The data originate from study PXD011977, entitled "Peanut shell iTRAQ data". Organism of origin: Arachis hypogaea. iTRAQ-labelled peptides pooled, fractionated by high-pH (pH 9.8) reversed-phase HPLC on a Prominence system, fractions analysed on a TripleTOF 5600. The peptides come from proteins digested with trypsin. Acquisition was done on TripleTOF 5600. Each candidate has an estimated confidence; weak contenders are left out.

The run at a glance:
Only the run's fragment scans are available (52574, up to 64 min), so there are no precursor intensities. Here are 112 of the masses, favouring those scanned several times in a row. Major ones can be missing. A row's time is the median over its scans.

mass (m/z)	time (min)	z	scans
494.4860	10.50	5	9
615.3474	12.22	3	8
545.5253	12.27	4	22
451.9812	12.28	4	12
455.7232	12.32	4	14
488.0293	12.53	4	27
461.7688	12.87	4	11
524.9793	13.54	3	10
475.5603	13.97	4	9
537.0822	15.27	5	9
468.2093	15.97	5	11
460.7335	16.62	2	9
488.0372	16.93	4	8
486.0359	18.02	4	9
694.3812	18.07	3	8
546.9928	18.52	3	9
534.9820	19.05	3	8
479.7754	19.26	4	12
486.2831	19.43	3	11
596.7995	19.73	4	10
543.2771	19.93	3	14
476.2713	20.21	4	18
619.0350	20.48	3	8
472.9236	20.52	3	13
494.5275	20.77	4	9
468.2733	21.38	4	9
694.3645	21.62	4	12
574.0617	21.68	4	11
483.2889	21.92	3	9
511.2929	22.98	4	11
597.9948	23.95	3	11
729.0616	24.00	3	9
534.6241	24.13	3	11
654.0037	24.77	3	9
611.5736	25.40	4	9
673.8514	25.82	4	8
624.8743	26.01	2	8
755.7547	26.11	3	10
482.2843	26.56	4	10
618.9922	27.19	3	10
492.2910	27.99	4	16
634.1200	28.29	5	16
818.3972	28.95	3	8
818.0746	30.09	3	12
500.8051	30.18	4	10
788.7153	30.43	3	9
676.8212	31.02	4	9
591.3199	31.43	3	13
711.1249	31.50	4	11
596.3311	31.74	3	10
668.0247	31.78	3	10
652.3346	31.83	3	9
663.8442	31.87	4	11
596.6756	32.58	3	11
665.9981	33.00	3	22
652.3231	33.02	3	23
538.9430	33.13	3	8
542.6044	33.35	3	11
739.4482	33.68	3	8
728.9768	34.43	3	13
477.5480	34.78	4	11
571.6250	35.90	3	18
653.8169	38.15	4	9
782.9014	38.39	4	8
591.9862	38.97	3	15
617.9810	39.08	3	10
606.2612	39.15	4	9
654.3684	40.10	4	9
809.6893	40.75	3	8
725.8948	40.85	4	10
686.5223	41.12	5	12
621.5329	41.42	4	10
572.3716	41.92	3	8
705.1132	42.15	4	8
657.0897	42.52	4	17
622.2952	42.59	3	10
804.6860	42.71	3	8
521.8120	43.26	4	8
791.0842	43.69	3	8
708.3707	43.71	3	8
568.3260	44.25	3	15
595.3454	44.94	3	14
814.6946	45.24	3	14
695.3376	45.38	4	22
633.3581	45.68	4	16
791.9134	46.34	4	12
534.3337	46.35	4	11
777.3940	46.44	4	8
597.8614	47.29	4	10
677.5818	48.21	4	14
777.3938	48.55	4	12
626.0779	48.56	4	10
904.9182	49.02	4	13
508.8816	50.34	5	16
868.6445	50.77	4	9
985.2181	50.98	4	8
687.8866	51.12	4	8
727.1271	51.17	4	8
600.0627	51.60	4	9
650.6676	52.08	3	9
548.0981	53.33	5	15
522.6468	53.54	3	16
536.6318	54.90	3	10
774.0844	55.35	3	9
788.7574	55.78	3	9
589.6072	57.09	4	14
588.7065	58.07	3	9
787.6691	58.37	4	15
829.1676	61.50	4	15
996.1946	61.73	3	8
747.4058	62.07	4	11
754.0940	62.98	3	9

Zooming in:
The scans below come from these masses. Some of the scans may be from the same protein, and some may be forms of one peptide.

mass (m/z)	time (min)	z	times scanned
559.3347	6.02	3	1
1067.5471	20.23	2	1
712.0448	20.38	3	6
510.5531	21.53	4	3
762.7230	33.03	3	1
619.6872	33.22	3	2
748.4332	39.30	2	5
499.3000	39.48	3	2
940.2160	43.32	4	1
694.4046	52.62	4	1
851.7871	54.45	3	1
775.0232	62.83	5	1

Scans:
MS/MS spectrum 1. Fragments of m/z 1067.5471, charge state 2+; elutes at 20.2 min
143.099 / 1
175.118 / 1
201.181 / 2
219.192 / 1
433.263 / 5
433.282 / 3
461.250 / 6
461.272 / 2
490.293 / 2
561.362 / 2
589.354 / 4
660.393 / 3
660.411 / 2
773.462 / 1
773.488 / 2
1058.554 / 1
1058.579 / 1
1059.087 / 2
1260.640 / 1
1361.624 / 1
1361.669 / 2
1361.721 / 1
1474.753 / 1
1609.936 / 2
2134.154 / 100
Identified fragments: y(1) +R 175.118; y(4) +NTA 461.250; y(11) 1260.640; y(12) +T 1361.669; y(13) +I 1474.753; b(1) +(itraq8)-Q 433.263; b(2) +G 490.293; b(3) +V 589.354; b(4) +A 660.393; b(5) +I 773.488; a(3) 561.362; parent-H2O^2 1058.579; parent 2134.154; parent-H2O^2+i 1059.087
Call: (itraq8)-QGVAITQENSLLDNTAR
Confidence: 99%

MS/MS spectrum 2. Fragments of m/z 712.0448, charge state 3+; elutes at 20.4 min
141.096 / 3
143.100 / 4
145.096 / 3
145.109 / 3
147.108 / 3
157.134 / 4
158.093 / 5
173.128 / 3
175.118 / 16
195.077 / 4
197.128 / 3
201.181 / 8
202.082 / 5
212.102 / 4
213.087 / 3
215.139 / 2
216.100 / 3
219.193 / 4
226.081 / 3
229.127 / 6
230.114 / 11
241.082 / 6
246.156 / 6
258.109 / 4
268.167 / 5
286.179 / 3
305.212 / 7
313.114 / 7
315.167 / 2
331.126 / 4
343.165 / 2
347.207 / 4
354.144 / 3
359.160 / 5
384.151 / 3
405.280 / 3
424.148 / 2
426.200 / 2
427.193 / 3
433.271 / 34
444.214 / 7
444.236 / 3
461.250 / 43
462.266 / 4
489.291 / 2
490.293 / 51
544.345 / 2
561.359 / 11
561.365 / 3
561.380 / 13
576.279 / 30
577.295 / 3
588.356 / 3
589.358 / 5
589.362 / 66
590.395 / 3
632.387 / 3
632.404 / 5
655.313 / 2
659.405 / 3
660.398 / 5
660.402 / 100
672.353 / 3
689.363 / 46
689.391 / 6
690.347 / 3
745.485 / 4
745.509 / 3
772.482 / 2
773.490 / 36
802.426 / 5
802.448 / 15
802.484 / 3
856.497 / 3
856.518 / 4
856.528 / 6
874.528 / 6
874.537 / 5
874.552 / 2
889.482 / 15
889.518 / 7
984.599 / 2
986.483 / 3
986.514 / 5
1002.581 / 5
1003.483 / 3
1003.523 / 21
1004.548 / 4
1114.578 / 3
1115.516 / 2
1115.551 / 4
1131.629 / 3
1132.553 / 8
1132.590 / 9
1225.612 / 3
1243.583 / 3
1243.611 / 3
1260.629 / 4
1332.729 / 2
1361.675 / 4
Same neutral mass as scan 1, at another charge and at about the same time. Shared peaks include that scan's b(2), b(3), b(4), b(5), y(1), y(4), y(11) and y(12).
Identified fragments: y(1) +R 175.118; y(2) +A 246.156; y(3) +T 347.207; y(4) +N 461.250; y(5) +D 576.279; y(6) +L 689.363; y(7) +L 802.448; y(8) +S 889.482; y(9) +N 1003.523; y(10) +E 1132.553; y(11) +Q 1260.629; y(12) +T 1361.675; b(1) +(itraq8)-Q 433.271; b(2) +G 490.293; b(3) +V 589.362; b(4) +A 660.398; b(5) +I 773.490; b(6) +T 874.528; b(7) +Q 1002.581; b(8) +E 1131.629; b(10) +NS 1332.729; y(1)-NH3 158.093; y(2)-NH3 229.127; y(4)-NH3 444.214; y(9)-NH3 986.483; y(10)-NH3 1115.516; y(11)-NH3 1243.583; b(6)-H2O 856.518; b(7)-H2O 984.599; a(1) 405.280; a(3) 561.365; a(4) 632.404; internal-IT-H2O 197.128; internal-NS 202.082; internal-IT 215.139; internal-NT 216.100; internal-TQ 230.114; internal-QE 258.109; internal-AIT-H2O 268.167; internal-AIT 286.179; internal-ENS-H2O 313.114; internal-NSL 315.167; internal-ENS 331.126; internal-LDN 343.165; internal-TQE 359.160; cleaved tag 305.212
Call: (itraq8)-QGVAITQENSLLDNTAR
Confidence: 99%

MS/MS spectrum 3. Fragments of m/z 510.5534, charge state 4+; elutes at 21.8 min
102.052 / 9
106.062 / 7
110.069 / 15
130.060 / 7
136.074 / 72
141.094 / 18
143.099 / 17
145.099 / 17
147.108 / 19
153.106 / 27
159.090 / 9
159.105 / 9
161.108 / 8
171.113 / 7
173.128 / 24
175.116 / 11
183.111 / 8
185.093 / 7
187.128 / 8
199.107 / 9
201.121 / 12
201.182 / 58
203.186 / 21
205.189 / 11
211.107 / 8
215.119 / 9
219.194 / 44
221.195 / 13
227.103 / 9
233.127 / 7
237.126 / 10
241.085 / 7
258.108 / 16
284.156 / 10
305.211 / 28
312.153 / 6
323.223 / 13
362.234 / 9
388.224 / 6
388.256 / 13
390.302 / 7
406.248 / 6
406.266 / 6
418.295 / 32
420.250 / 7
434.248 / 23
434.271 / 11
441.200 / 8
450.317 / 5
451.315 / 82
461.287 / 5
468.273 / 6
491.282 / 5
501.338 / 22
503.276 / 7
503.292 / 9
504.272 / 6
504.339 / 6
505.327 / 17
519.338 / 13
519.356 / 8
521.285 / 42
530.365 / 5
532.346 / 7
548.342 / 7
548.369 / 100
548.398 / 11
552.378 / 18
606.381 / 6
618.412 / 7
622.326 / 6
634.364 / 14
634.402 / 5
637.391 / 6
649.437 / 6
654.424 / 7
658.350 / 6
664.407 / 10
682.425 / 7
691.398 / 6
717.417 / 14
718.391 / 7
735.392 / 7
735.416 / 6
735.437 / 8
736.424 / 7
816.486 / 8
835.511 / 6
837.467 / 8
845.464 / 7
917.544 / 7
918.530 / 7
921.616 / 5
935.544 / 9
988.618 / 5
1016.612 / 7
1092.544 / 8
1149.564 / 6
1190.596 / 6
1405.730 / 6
Identified fragments: y(1) +K(itraq8) 451.315; y(2) +P 548.369; y(6)^2 503.292; b(1) +(itraq8)-E 434.248; b(2) +S 521.285; b(3) +I 634.364; b(4) +T 735.416; b(6) +VT 935.544; b(2)-H2O 503.276; b(4)-H2O 717.417; b(5)-H2O 816.486; a(1) 406.266; a(3) 606.381; cleaved tag 305.211
Call: (itraq8)-ESITVTVQEVTPK(itraq8)
Confidence: 99%

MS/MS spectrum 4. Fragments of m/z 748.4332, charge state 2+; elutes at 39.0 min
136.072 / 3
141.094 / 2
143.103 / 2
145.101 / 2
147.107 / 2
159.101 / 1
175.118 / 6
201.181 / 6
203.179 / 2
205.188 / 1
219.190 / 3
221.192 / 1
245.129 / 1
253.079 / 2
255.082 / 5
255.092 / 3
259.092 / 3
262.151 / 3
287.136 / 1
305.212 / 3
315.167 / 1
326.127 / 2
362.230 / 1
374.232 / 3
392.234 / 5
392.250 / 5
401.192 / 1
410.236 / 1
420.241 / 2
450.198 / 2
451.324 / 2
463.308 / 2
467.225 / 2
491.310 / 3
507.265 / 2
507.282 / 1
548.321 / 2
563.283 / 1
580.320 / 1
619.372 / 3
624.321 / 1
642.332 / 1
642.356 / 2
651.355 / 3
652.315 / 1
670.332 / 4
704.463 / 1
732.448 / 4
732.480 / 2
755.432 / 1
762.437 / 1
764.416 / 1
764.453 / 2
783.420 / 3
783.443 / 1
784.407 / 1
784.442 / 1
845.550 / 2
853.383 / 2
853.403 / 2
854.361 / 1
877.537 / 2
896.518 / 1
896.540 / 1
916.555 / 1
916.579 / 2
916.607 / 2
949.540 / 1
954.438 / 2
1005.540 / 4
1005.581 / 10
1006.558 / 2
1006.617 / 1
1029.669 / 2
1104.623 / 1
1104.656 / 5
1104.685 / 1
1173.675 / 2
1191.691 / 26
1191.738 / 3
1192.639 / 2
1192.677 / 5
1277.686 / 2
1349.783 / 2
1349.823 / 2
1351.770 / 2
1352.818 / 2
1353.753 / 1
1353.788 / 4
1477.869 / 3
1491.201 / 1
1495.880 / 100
Identified fragments: y(1) +R 175.118; y(3) +YE 467.225; y(4) +L 580.320; y(5) +A 651.355; y(6) +I 764.416; y(9) +GAL 1005.581; y(10) +V 1104.656; b(1) +(itraq8)-S 392.250; b(2) +V 491.310; b(4) +GA 619.372; b(5) +L 732.448; b(6) +I 845.550; b(7) +A 916.579; b(8) +L 1029.669; y(2)-NH3 287.136; y(3)-NH3 450.198; y(4)-NH3 563.283; a(5) 704.463; parent 1495.880; cleaved tag 305.212
Call: (itraq8)-SVGALIALYER
Confidence: 99%

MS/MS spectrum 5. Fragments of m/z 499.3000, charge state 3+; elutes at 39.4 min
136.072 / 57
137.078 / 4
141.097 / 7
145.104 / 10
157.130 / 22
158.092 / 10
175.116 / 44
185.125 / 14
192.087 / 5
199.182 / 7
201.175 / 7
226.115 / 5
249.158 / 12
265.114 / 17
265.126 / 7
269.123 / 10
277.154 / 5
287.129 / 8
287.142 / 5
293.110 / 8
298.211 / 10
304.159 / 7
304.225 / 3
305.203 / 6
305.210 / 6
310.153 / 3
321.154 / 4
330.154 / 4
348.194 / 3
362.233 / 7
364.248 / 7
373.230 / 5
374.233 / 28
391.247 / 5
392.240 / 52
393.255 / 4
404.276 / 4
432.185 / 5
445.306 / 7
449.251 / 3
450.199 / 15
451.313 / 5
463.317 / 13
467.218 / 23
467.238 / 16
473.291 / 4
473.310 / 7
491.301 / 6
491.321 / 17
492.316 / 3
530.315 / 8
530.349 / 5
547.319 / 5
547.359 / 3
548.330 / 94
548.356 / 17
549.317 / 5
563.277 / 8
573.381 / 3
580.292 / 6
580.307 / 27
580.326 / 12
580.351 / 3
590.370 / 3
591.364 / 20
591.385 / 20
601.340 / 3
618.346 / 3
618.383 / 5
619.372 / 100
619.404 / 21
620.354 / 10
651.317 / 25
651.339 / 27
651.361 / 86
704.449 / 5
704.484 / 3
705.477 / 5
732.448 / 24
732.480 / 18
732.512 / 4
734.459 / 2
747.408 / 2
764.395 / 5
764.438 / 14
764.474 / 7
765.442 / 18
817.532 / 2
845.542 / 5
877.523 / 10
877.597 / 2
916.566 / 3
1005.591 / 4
The same neutral mass as scan 4, in a different charge state and at about the same time. Shared peaks include that scan's b(4), b(5), b(6), b(7), y(1), y(3), y(4) and y(9).
Identified fragments: y(1) +R 175.116; y(2) +E 304.159; y(3) +Y 467.218; y(4) +L 580.307; y(5) +A 651.339; y(6) +I 764.438; y(7) +L 877.523; y(9) +GA 1005.591; b(1) +(itraq8)-S 392.240; b(2) +V 491.321; b(3) +G 548.330; b(4) +A 619.372; b(5) +L 732.448; b(6) +I 845.542; b(7) +A 916.566; y(1)-NH3 158.092; y(2)-NH3 287.129; y(3)-NH3 450.199; y(4)-NH3 563.277; y(6)-NH3 747.408; b(2)-H2O 473.310; b(3)-H2O 530.315; a(1) 364.248; a(2) 463.317; internal-AL 185.125; internal-LY-CO 249.158; internal-YE-CO 265.114; internal-LY 277.154; internal-YE 293.110; internal-ALI 298.211; Imm-Y 136.072; cleaved tag 305.210
Call: (itraq8)-SVGALIALYER
Confidence: 99%

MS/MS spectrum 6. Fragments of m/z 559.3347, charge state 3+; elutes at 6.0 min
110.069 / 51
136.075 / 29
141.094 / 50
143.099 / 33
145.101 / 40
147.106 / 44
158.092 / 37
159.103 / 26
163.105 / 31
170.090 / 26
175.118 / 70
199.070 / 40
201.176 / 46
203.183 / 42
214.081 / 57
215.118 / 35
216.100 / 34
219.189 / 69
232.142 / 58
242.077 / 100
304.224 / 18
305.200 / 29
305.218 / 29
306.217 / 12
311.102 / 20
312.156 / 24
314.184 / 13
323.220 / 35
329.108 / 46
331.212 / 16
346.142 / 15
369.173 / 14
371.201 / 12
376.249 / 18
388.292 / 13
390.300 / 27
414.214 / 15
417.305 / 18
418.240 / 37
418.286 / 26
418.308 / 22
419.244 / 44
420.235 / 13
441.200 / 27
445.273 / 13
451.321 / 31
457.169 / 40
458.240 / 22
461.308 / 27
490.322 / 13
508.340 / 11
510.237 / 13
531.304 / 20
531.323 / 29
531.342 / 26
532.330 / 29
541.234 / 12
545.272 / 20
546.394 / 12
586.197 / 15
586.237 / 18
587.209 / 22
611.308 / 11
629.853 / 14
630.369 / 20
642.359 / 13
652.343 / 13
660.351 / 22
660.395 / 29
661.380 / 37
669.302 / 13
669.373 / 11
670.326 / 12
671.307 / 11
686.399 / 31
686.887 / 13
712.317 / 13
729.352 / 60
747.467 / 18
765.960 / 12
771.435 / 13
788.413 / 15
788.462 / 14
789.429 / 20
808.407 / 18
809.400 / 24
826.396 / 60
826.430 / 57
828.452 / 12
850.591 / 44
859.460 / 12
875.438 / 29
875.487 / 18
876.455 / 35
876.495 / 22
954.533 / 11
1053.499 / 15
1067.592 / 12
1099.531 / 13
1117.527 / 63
Identified fragments: y(1) +R 175.118; y(2) +G 232.142; y(4) +PE 458.240; y(5) +S 545.272; y(7) +PS 729.352; y(8) +P 826.396; y(9)^2 +K(itraq8) 629.853; b(2) +(itraq8)-IK(itraq8) 850.591; y(1)-NH3 158.092; y(2)-NH3 215.118; y(7)-NH3 712.317; y(8)-H2O 808.407; a(1) 390.300
Call: (itraq8)-IK(itraq8)PPSSPEGR
Confidence: 99%

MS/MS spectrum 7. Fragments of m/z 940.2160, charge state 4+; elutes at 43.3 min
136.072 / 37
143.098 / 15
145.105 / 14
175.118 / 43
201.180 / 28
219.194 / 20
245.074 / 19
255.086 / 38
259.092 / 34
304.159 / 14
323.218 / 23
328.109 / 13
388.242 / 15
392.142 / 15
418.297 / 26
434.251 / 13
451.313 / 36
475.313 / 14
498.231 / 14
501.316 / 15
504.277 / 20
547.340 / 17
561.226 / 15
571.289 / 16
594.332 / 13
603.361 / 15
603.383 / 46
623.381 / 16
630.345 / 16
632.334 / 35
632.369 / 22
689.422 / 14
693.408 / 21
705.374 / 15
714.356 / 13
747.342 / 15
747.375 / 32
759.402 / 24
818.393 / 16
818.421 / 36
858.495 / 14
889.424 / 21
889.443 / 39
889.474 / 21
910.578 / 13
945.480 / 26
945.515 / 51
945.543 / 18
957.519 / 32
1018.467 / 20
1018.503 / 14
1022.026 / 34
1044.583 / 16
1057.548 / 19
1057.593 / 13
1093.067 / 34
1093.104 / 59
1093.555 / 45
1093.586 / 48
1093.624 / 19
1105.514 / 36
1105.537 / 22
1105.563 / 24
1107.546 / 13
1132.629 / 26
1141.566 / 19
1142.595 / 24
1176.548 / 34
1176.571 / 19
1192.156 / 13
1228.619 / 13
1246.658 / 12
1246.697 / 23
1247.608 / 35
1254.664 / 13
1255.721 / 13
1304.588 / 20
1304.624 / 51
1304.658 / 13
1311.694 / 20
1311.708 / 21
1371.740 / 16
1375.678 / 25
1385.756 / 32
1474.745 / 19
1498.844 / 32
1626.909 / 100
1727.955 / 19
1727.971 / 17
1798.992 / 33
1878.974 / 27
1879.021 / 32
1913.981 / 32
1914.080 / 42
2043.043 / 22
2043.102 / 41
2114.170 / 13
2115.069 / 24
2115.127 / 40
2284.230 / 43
Identified fragments: y(1) +R 175.118; y(2) +E 304.159; y(4) +TV 504.277; y(5) +Q 632.334; y(6) +D 747.375; y(7) +A 818.393; y(8) +A 889.443; y(9) +E 1018.467; y(10) +S 1105.514; y(11) +A 1176.548; y(12) +A 1247.608; y(13) +G 1304.624; b(1) +(itraq8)-E 434.251; b(2) +L 547.340; b(4) +AA 689.422; b(10) 1385.756; b(11) +L 1498.844; b(12) +Q 1626.909; b(13) +T 1727.955; b(14) +A 1798.992; b(15)^2 +D 957.519; b(16) +E 2043.043; b(16)^2 1022.026; b(17)^2 +A 1057.548; b(18)^2 +A 1093.067; b(19) +V 2284.230; b(19)^2 1142.595; b(20)^2 +V 1192.156
Call: (itraq8)-ELAANRPLSELQTADEAAVVAGAASEAADQTVER
Confidence: 99%
Probable co-eluting peptide: (itraq8)-LGQPNPDDLGYVDSVSVEEIGGVR [z=3] - b(2) 475.313; y(5) 501.316; y(7) 759.402; b(9) 1254.664; b(11) 1474.745

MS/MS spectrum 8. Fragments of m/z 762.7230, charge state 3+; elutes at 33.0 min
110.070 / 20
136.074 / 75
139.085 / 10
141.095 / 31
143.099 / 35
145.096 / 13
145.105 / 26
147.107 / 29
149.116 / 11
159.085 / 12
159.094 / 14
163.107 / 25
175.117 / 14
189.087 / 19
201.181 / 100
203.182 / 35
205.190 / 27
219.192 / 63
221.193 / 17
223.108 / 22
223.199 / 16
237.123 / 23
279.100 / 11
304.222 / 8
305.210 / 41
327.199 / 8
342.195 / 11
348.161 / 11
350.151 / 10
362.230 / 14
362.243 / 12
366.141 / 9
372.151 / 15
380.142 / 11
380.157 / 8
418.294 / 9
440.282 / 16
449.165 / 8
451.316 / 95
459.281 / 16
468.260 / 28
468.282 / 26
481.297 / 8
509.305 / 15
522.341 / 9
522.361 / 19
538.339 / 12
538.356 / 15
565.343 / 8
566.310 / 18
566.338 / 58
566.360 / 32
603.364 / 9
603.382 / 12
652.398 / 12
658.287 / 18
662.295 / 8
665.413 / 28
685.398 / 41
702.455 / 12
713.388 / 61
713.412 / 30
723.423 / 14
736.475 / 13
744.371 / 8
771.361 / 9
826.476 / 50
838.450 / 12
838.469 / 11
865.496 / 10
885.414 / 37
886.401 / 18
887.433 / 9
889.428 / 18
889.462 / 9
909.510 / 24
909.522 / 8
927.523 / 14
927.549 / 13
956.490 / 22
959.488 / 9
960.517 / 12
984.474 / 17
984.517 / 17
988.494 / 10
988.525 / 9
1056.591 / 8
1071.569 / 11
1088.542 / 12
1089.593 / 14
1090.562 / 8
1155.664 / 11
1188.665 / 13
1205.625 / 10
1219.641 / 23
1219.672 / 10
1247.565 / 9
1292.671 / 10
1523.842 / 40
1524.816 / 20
Identified fragments: y(1) +K(itraq8) 451.316; y(2) +D 566.338; y(3) +V 665.413; y(5) +EA 865.496; y(13)^2 889.428; b(1) +(itraq8)-G 362.230; b(2) +F 509.305; b(4) +GF 713.388; b(5) +I 826.476; b(6) +T 927.523; b(8) +YD 1205.625; b(9) +S 1292.671; b(6)-H2O 909.510; a(3) 538.339; a(4) 685.398; internal-TYD 380.142; Imm-Y 136.074; cleaved tag 305.210
Call: (itraq8)-GFGFITYDSEEAVDK(itraq8)
Confidence: 99%

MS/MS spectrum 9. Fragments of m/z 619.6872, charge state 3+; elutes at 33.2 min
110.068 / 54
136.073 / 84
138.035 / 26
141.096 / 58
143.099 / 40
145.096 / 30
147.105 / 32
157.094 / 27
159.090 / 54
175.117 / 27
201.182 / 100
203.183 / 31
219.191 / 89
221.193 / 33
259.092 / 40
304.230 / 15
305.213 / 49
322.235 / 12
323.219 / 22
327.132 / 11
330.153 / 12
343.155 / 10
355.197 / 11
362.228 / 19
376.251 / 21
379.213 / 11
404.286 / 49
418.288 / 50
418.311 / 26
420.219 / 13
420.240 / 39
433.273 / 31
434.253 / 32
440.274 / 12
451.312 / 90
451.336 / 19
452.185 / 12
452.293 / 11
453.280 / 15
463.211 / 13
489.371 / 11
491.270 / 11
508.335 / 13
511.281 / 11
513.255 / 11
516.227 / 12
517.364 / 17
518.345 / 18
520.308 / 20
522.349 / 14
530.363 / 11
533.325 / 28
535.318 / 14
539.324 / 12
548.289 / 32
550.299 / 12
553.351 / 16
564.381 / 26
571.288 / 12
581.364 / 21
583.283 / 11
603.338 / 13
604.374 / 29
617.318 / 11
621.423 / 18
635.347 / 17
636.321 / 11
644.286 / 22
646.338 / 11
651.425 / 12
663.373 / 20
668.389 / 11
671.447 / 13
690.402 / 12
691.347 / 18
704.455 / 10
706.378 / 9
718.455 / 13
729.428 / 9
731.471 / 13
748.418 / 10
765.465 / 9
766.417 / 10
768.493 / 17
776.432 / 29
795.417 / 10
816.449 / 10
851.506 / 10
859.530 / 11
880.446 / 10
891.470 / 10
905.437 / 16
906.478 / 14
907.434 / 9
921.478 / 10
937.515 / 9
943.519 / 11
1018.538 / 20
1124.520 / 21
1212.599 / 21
Identified fragments: y(1) +K(itraq8) 451.312; y(3) +GL 621.423; y(4) +F 768.493; b(1) +(itraq8)-D 420.240; b(2) +Q 548.289; b(5) +IDE 905.437; b(6) +I 1018.538; a(2) 520.308; cleaved tag 305.213
Call: (itraq8)-DQIDEIAFGLK(itraq8)
Confidence: 80%

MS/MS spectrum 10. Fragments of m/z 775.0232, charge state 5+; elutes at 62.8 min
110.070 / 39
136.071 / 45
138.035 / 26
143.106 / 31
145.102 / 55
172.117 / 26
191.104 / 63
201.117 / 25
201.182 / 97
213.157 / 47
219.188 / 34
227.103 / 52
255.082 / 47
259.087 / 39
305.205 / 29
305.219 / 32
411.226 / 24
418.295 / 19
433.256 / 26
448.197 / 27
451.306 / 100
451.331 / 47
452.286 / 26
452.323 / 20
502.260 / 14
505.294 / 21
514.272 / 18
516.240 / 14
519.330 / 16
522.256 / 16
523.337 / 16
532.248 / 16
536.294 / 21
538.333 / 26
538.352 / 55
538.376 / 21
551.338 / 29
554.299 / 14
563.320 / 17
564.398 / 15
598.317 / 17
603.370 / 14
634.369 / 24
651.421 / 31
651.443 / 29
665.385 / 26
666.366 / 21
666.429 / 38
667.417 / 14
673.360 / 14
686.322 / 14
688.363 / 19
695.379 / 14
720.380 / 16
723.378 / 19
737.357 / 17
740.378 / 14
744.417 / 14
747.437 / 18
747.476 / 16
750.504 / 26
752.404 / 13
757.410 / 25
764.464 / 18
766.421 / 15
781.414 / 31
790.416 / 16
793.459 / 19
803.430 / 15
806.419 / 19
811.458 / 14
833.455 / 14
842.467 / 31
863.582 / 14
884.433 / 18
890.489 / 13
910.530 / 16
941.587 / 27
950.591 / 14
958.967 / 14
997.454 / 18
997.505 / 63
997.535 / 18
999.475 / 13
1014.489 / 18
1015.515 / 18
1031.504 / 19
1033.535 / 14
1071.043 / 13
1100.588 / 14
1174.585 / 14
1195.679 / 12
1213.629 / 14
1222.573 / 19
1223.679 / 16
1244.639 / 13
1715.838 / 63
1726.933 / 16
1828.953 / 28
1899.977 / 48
Identified fragments: y(2) +SK(itraq8) 538.352; y(3) +I 651.443; y(4) +V 750.504; y(5) +I 863.582; y(7)^2 +LV 538.376; b(1) +(itraq8)-F 452.286; b(3) +VD 666.366; b(4) +N(deam) 781.414; b(9) 1222.573; b(13) 1715.838; b(16)^2 +IAQ 1014.489; b(17)^2 +L 1071.043; Imm-H 110.070
Call: (itraq8)-FVDN(deam)TDPAGIDHQIAQLGPELASTLVIVISK(itraq8)
Confidence: 85%

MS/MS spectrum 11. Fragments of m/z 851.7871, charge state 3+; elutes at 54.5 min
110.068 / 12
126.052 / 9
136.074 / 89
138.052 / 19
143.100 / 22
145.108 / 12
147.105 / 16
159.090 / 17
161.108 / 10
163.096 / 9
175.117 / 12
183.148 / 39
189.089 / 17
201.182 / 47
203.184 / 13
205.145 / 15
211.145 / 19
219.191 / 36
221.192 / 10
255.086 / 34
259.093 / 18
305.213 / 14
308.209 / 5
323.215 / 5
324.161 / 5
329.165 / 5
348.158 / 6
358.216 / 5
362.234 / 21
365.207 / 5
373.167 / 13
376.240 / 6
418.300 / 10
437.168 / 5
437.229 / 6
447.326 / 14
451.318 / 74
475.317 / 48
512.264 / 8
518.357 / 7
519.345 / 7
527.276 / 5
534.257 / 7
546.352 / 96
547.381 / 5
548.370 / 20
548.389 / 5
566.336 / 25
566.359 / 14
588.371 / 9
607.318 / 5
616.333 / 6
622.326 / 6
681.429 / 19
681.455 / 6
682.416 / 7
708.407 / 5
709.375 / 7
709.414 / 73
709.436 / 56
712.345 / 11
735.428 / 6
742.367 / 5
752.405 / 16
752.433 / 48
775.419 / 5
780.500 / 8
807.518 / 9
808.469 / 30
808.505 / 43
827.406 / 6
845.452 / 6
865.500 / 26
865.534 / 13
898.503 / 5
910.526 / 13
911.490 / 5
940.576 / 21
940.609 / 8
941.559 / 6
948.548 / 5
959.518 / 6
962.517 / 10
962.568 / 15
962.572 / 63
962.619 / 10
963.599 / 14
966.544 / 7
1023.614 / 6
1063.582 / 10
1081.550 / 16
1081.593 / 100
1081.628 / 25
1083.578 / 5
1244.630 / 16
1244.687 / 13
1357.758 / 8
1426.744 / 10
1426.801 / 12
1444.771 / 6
Identified fragments: y(1) +K(itraq8) 451.318; y(2) +D 566.336; y(3) +W 752.433; y(5) +PL 962.568; b(1) +(itraq8)-G 362.234; b(2) +L 475.317; b(3) +A 546.352; b(4) +Y 709.414; b(6) +VG 865.500; b(7) +T 966.544; b(8) +D 1081.593; b(9) +Y 1244.630; b(11) +LS 1444.771; b(7)-H2O 948.548; b(8)-H2O 1063.582; b(11)-H2O 1426.744; a(2) 447.326; a(3) 518.357; internal-PL-CO 183.148; internal-PL 211.145; internal-GTDY 437.168; Imm-Y 136.074; Imm-W 159.090; cleaved tag 305.213
Call: (itraq8)-GLAYVGTDYLSFPLWDK(itraq8)
Confidence: 99%

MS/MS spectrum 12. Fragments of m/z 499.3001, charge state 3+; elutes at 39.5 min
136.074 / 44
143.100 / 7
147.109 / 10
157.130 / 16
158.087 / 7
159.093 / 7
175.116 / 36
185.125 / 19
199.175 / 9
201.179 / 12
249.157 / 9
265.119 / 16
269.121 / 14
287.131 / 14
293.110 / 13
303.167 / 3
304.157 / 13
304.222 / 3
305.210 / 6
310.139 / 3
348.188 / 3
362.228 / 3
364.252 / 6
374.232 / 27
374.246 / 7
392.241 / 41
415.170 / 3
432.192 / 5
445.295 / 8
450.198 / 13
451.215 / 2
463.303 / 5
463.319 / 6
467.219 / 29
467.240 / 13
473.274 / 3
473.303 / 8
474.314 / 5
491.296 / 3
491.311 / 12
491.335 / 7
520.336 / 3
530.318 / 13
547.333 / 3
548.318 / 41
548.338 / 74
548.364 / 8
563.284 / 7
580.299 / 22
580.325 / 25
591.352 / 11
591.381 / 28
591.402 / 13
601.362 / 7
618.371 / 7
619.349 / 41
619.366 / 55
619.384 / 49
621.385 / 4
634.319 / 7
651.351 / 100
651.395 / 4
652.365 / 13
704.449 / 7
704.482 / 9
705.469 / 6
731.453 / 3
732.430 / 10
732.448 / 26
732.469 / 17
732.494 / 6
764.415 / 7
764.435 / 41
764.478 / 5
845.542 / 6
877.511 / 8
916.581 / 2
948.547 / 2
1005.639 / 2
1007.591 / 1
Same precursor as scan 5 and at about the same time. Recurring here: that scan's b(7), y(1), y(2), y(3), y(4), y(5), y(6) and y(7).
Identified fragments: y(1) +R 175.116; y(2) +E 304.157; y(3) +Y 467.219; y(4) +L 580.299; y(5) +A 651.351; y(6) +I 764.435; y(7) +L 877.511; y(8) +A 948.547; b(1) +(itraq8)-S 392.241; b(2) +V 491.311; b(3) +G 548.338; b(4) +A 619.366; b(5) +L 732.448; b(6) +I 845.542; b(7) +A 916.581; y(2)-NH3 287.131; y(3)-NH3 450.198; y(4)-NH3 563.284; y(5)-NH3 634.319; b(2)-H2O 473.303; b(3)-H2O 530.318; b(4)-H2O 601.362; a(1) 364.252; a(2) 463.319; a(3) 520.336; internal-YE-CO 265.119; internal-YE 293.110; internal-ALY 348.188; Imm-Y 136.074; cleaved tag 305.210
Call: (itraq8)-SVGALIALYER
Confidence: 99%

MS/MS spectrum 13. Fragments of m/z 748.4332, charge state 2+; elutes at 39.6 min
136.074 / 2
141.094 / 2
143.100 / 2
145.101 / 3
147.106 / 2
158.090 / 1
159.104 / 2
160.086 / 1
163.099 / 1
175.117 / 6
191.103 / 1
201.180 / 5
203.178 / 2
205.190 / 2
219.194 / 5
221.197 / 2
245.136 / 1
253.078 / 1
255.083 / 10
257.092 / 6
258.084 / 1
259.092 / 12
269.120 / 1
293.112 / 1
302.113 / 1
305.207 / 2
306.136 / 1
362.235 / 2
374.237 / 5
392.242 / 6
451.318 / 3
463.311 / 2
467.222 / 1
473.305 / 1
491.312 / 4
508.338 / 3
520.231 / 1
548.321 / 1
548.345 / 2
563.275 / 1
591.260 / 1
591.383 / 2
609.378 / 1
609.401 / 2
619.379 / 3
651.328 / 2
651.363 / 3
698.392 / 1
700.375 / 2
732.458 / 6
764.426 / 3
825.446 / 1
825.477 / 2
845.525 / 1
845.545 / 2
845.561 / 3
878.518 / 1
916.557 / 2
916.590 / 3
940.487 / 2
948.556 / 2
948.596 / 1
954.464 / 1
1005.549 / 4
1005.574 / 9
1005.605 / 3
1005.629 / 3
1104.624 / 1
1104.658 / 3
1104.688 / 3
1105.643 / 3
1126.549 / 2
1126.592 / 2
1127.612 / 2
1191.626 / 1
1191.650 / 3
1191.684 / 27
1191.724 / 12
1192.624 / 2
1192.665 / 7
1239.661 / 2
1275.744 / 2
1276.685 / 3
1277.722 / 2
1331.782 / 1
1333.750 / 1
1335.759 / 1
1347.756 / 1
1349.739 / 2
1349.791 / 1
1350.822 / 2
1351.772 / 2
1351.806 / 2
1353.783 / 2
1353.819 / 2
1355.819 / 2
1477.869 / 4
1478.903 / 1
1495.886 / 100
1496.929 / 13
The same precursor as scan 4. Shared peaks include that scan's b(4), b(5), b(6), b(7), y(1), y(3), y(6) and y(9).
Identified fragments: y(1) +R 175.117; y(3) +YE 467.222; y(6) +IAL 764.426; y(8) +AL 948.556; y(9) +G 1005.574; y(10) +V 1104.624; b(1) +(itraq8)-S 392.242; b(2) +V 491.312; b(3) +G 548.345; b(4) +A 619.379; b(5) +L 732.458; b(6) +I 845.545; b(7) +A 916.590; y(1)-NH3 158.090; y(4)-NH3 563.275; b(2)-H2O 473.305; a(2) 463.311; parent 1495.886; Imm-Y 136.074
Call: (itraq8)-SVGALIALYER
Confidence: 90%

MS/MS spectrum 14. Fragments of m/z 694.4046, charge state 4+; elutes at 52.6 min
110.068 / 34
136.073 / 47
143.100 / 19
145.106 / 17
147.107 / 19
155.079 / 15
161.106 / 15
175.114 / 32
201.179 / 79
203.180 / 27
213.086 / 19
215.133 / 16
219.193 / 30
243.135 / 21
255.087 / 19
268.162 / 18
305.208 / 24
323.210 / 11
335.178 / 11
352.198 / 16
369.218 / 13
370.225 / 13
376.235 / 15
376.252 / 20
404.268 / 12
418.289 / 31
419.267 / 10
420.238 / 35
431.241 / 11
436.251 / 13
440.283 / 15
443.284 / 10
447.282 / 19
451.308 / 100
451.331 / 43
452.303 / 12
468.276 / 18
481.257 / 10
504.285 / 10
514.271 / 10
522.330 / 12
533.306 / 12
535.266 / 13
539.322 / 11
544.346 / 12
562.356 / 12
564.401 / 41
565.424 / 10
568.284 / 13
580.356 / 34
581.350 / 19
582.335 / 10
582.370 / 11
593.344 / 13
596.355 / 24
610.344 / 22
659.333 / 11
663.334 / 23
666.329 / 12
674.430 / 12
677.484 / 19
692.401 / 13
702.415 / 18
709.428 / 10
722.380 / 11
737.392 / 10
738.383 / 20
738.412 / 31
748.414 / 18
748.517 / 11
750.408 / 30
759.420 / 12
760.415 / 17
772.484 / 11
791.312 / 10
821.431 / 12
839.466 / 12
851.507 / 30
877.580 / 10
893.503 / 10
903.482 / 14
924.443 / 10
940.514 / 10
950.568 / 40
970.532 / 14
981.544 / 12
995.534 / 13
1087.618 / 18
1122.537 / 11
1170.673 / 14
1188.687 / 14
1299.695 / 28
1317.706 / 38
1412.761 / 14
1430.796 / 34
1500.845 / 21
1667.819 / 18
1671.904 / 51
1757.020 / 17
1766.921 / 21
Identified fragments: y(2) +IK(itraq8) 564.401; y(3) +I 677.484; y(4) +A 748.517; y(5) +E 877.580; b(1) +(itraq8)-A 376.252; b(2) +A 447.282; b(3) +Y 610.344; b(4) +Q 738.412; b(5) +L 851.507; b(6) +V 950.568; b(7) +H 1087.618; b(8) +T 1188.687; b(9) +E 1317.706; b(10) +I 1430.796; b(11)^2 +S 759.420; b(13) +PG 1671.904; b(8)-H2O 1170.673; b(9)-H2O 1299.695; b(10)-H2O 1412.761; b(11)-H2O^2 750.408; b(15)-H2O^2 940.514; internal-YQLV 504.285; Imm-Y 136.073
Call: (itraq8)-AAYQLVHTEISPGLLEAIIK(itraq8)
Confidence: 99%

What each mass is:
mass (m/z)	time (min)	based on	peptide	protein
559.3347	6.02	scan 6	(itraq8)-IK(itraq8)PPSSPEGR	Glucose-6-phosphate isomerase (A0A445BTQ1)
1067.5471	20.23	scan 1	(itraq8)-QGVAITQENSLLDNTAR	Glucose-6-phosphate isomerase (A0A445BTQ1)
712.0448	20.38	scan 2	(itraq8)-QGVAITQENSLLDNTAR	Glucose-6-phosphate isomerase (A0A445BTQ1)
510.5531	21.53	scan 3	(itraq8)-ESITVTVQEVTPK(itraq8)	Glucose-6-phosphate isomerase (A0A445BTQ1)
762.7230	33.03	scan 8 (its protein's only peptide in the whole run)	(itraq8)-GFGFITYDSEEAVDK(itraq8)	RRM domain-containing protein (A0A444YFV6) (rests on one peptide)
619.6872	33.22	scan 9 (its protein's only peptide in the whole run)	(itraq8)-DQIDEIAFGLK(itraq8) (uncertain)	UDP-glycosyltransferase (A0A445C723), if the peptide is right (rests on one peptide)
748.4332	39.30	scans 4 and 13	(itraq8)-SVGALIALYER	Glucose-6-phosphate isomerase (A0A445BTQ1)
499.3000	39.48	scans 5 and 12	(itraq8)-SVGALIALYER	Glucose-6-phosphate isomerase (A0A445BTQ1)
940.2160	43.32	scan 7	(itraq8)-ELAANRPLSELQTADEAAVVAGAASEAADQTVER	Suppressor of forked domain-containing protein (A0A445CPT5)
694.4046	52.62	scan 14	(itraq8)-AAYQLVHTEISPGLLEAIIK(itraq8)	Suppressor of forked domain-containing protein (A0A445CPT5)
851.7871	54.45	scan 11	(itraq8)-GLAYVGTDYLSFPLWDK(itraq8)	Suppressor of forked domain-containing protein (A0A445CPT5)
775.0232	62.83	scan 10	(itraq8)-FVDN(deam)TDPAGIDHQIAQLGPELASTLVIVISK(itraq8)	Glucose-6-phosphate isomerase (A0A445BTQ1)

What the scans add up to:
- Scans 1, 2, 3, 4, 5, 6, 10, 12 and 13: 5 peptides of Glucose-6-phosphate isomerase (Ahy_A08g038524, A0A445BTQ1). These scans cover residues 722-731, 765-795, 823-839 and 1028-1051 of its 1161 residues.
- Scans 7, 11 and 14: 3 peptides of Suppressor of forked domain-containing protein (Ahy_A06g027801, A0A445CPT5). These scans cover residues 384-400, 438-471 and 628-647 of its 947 residues.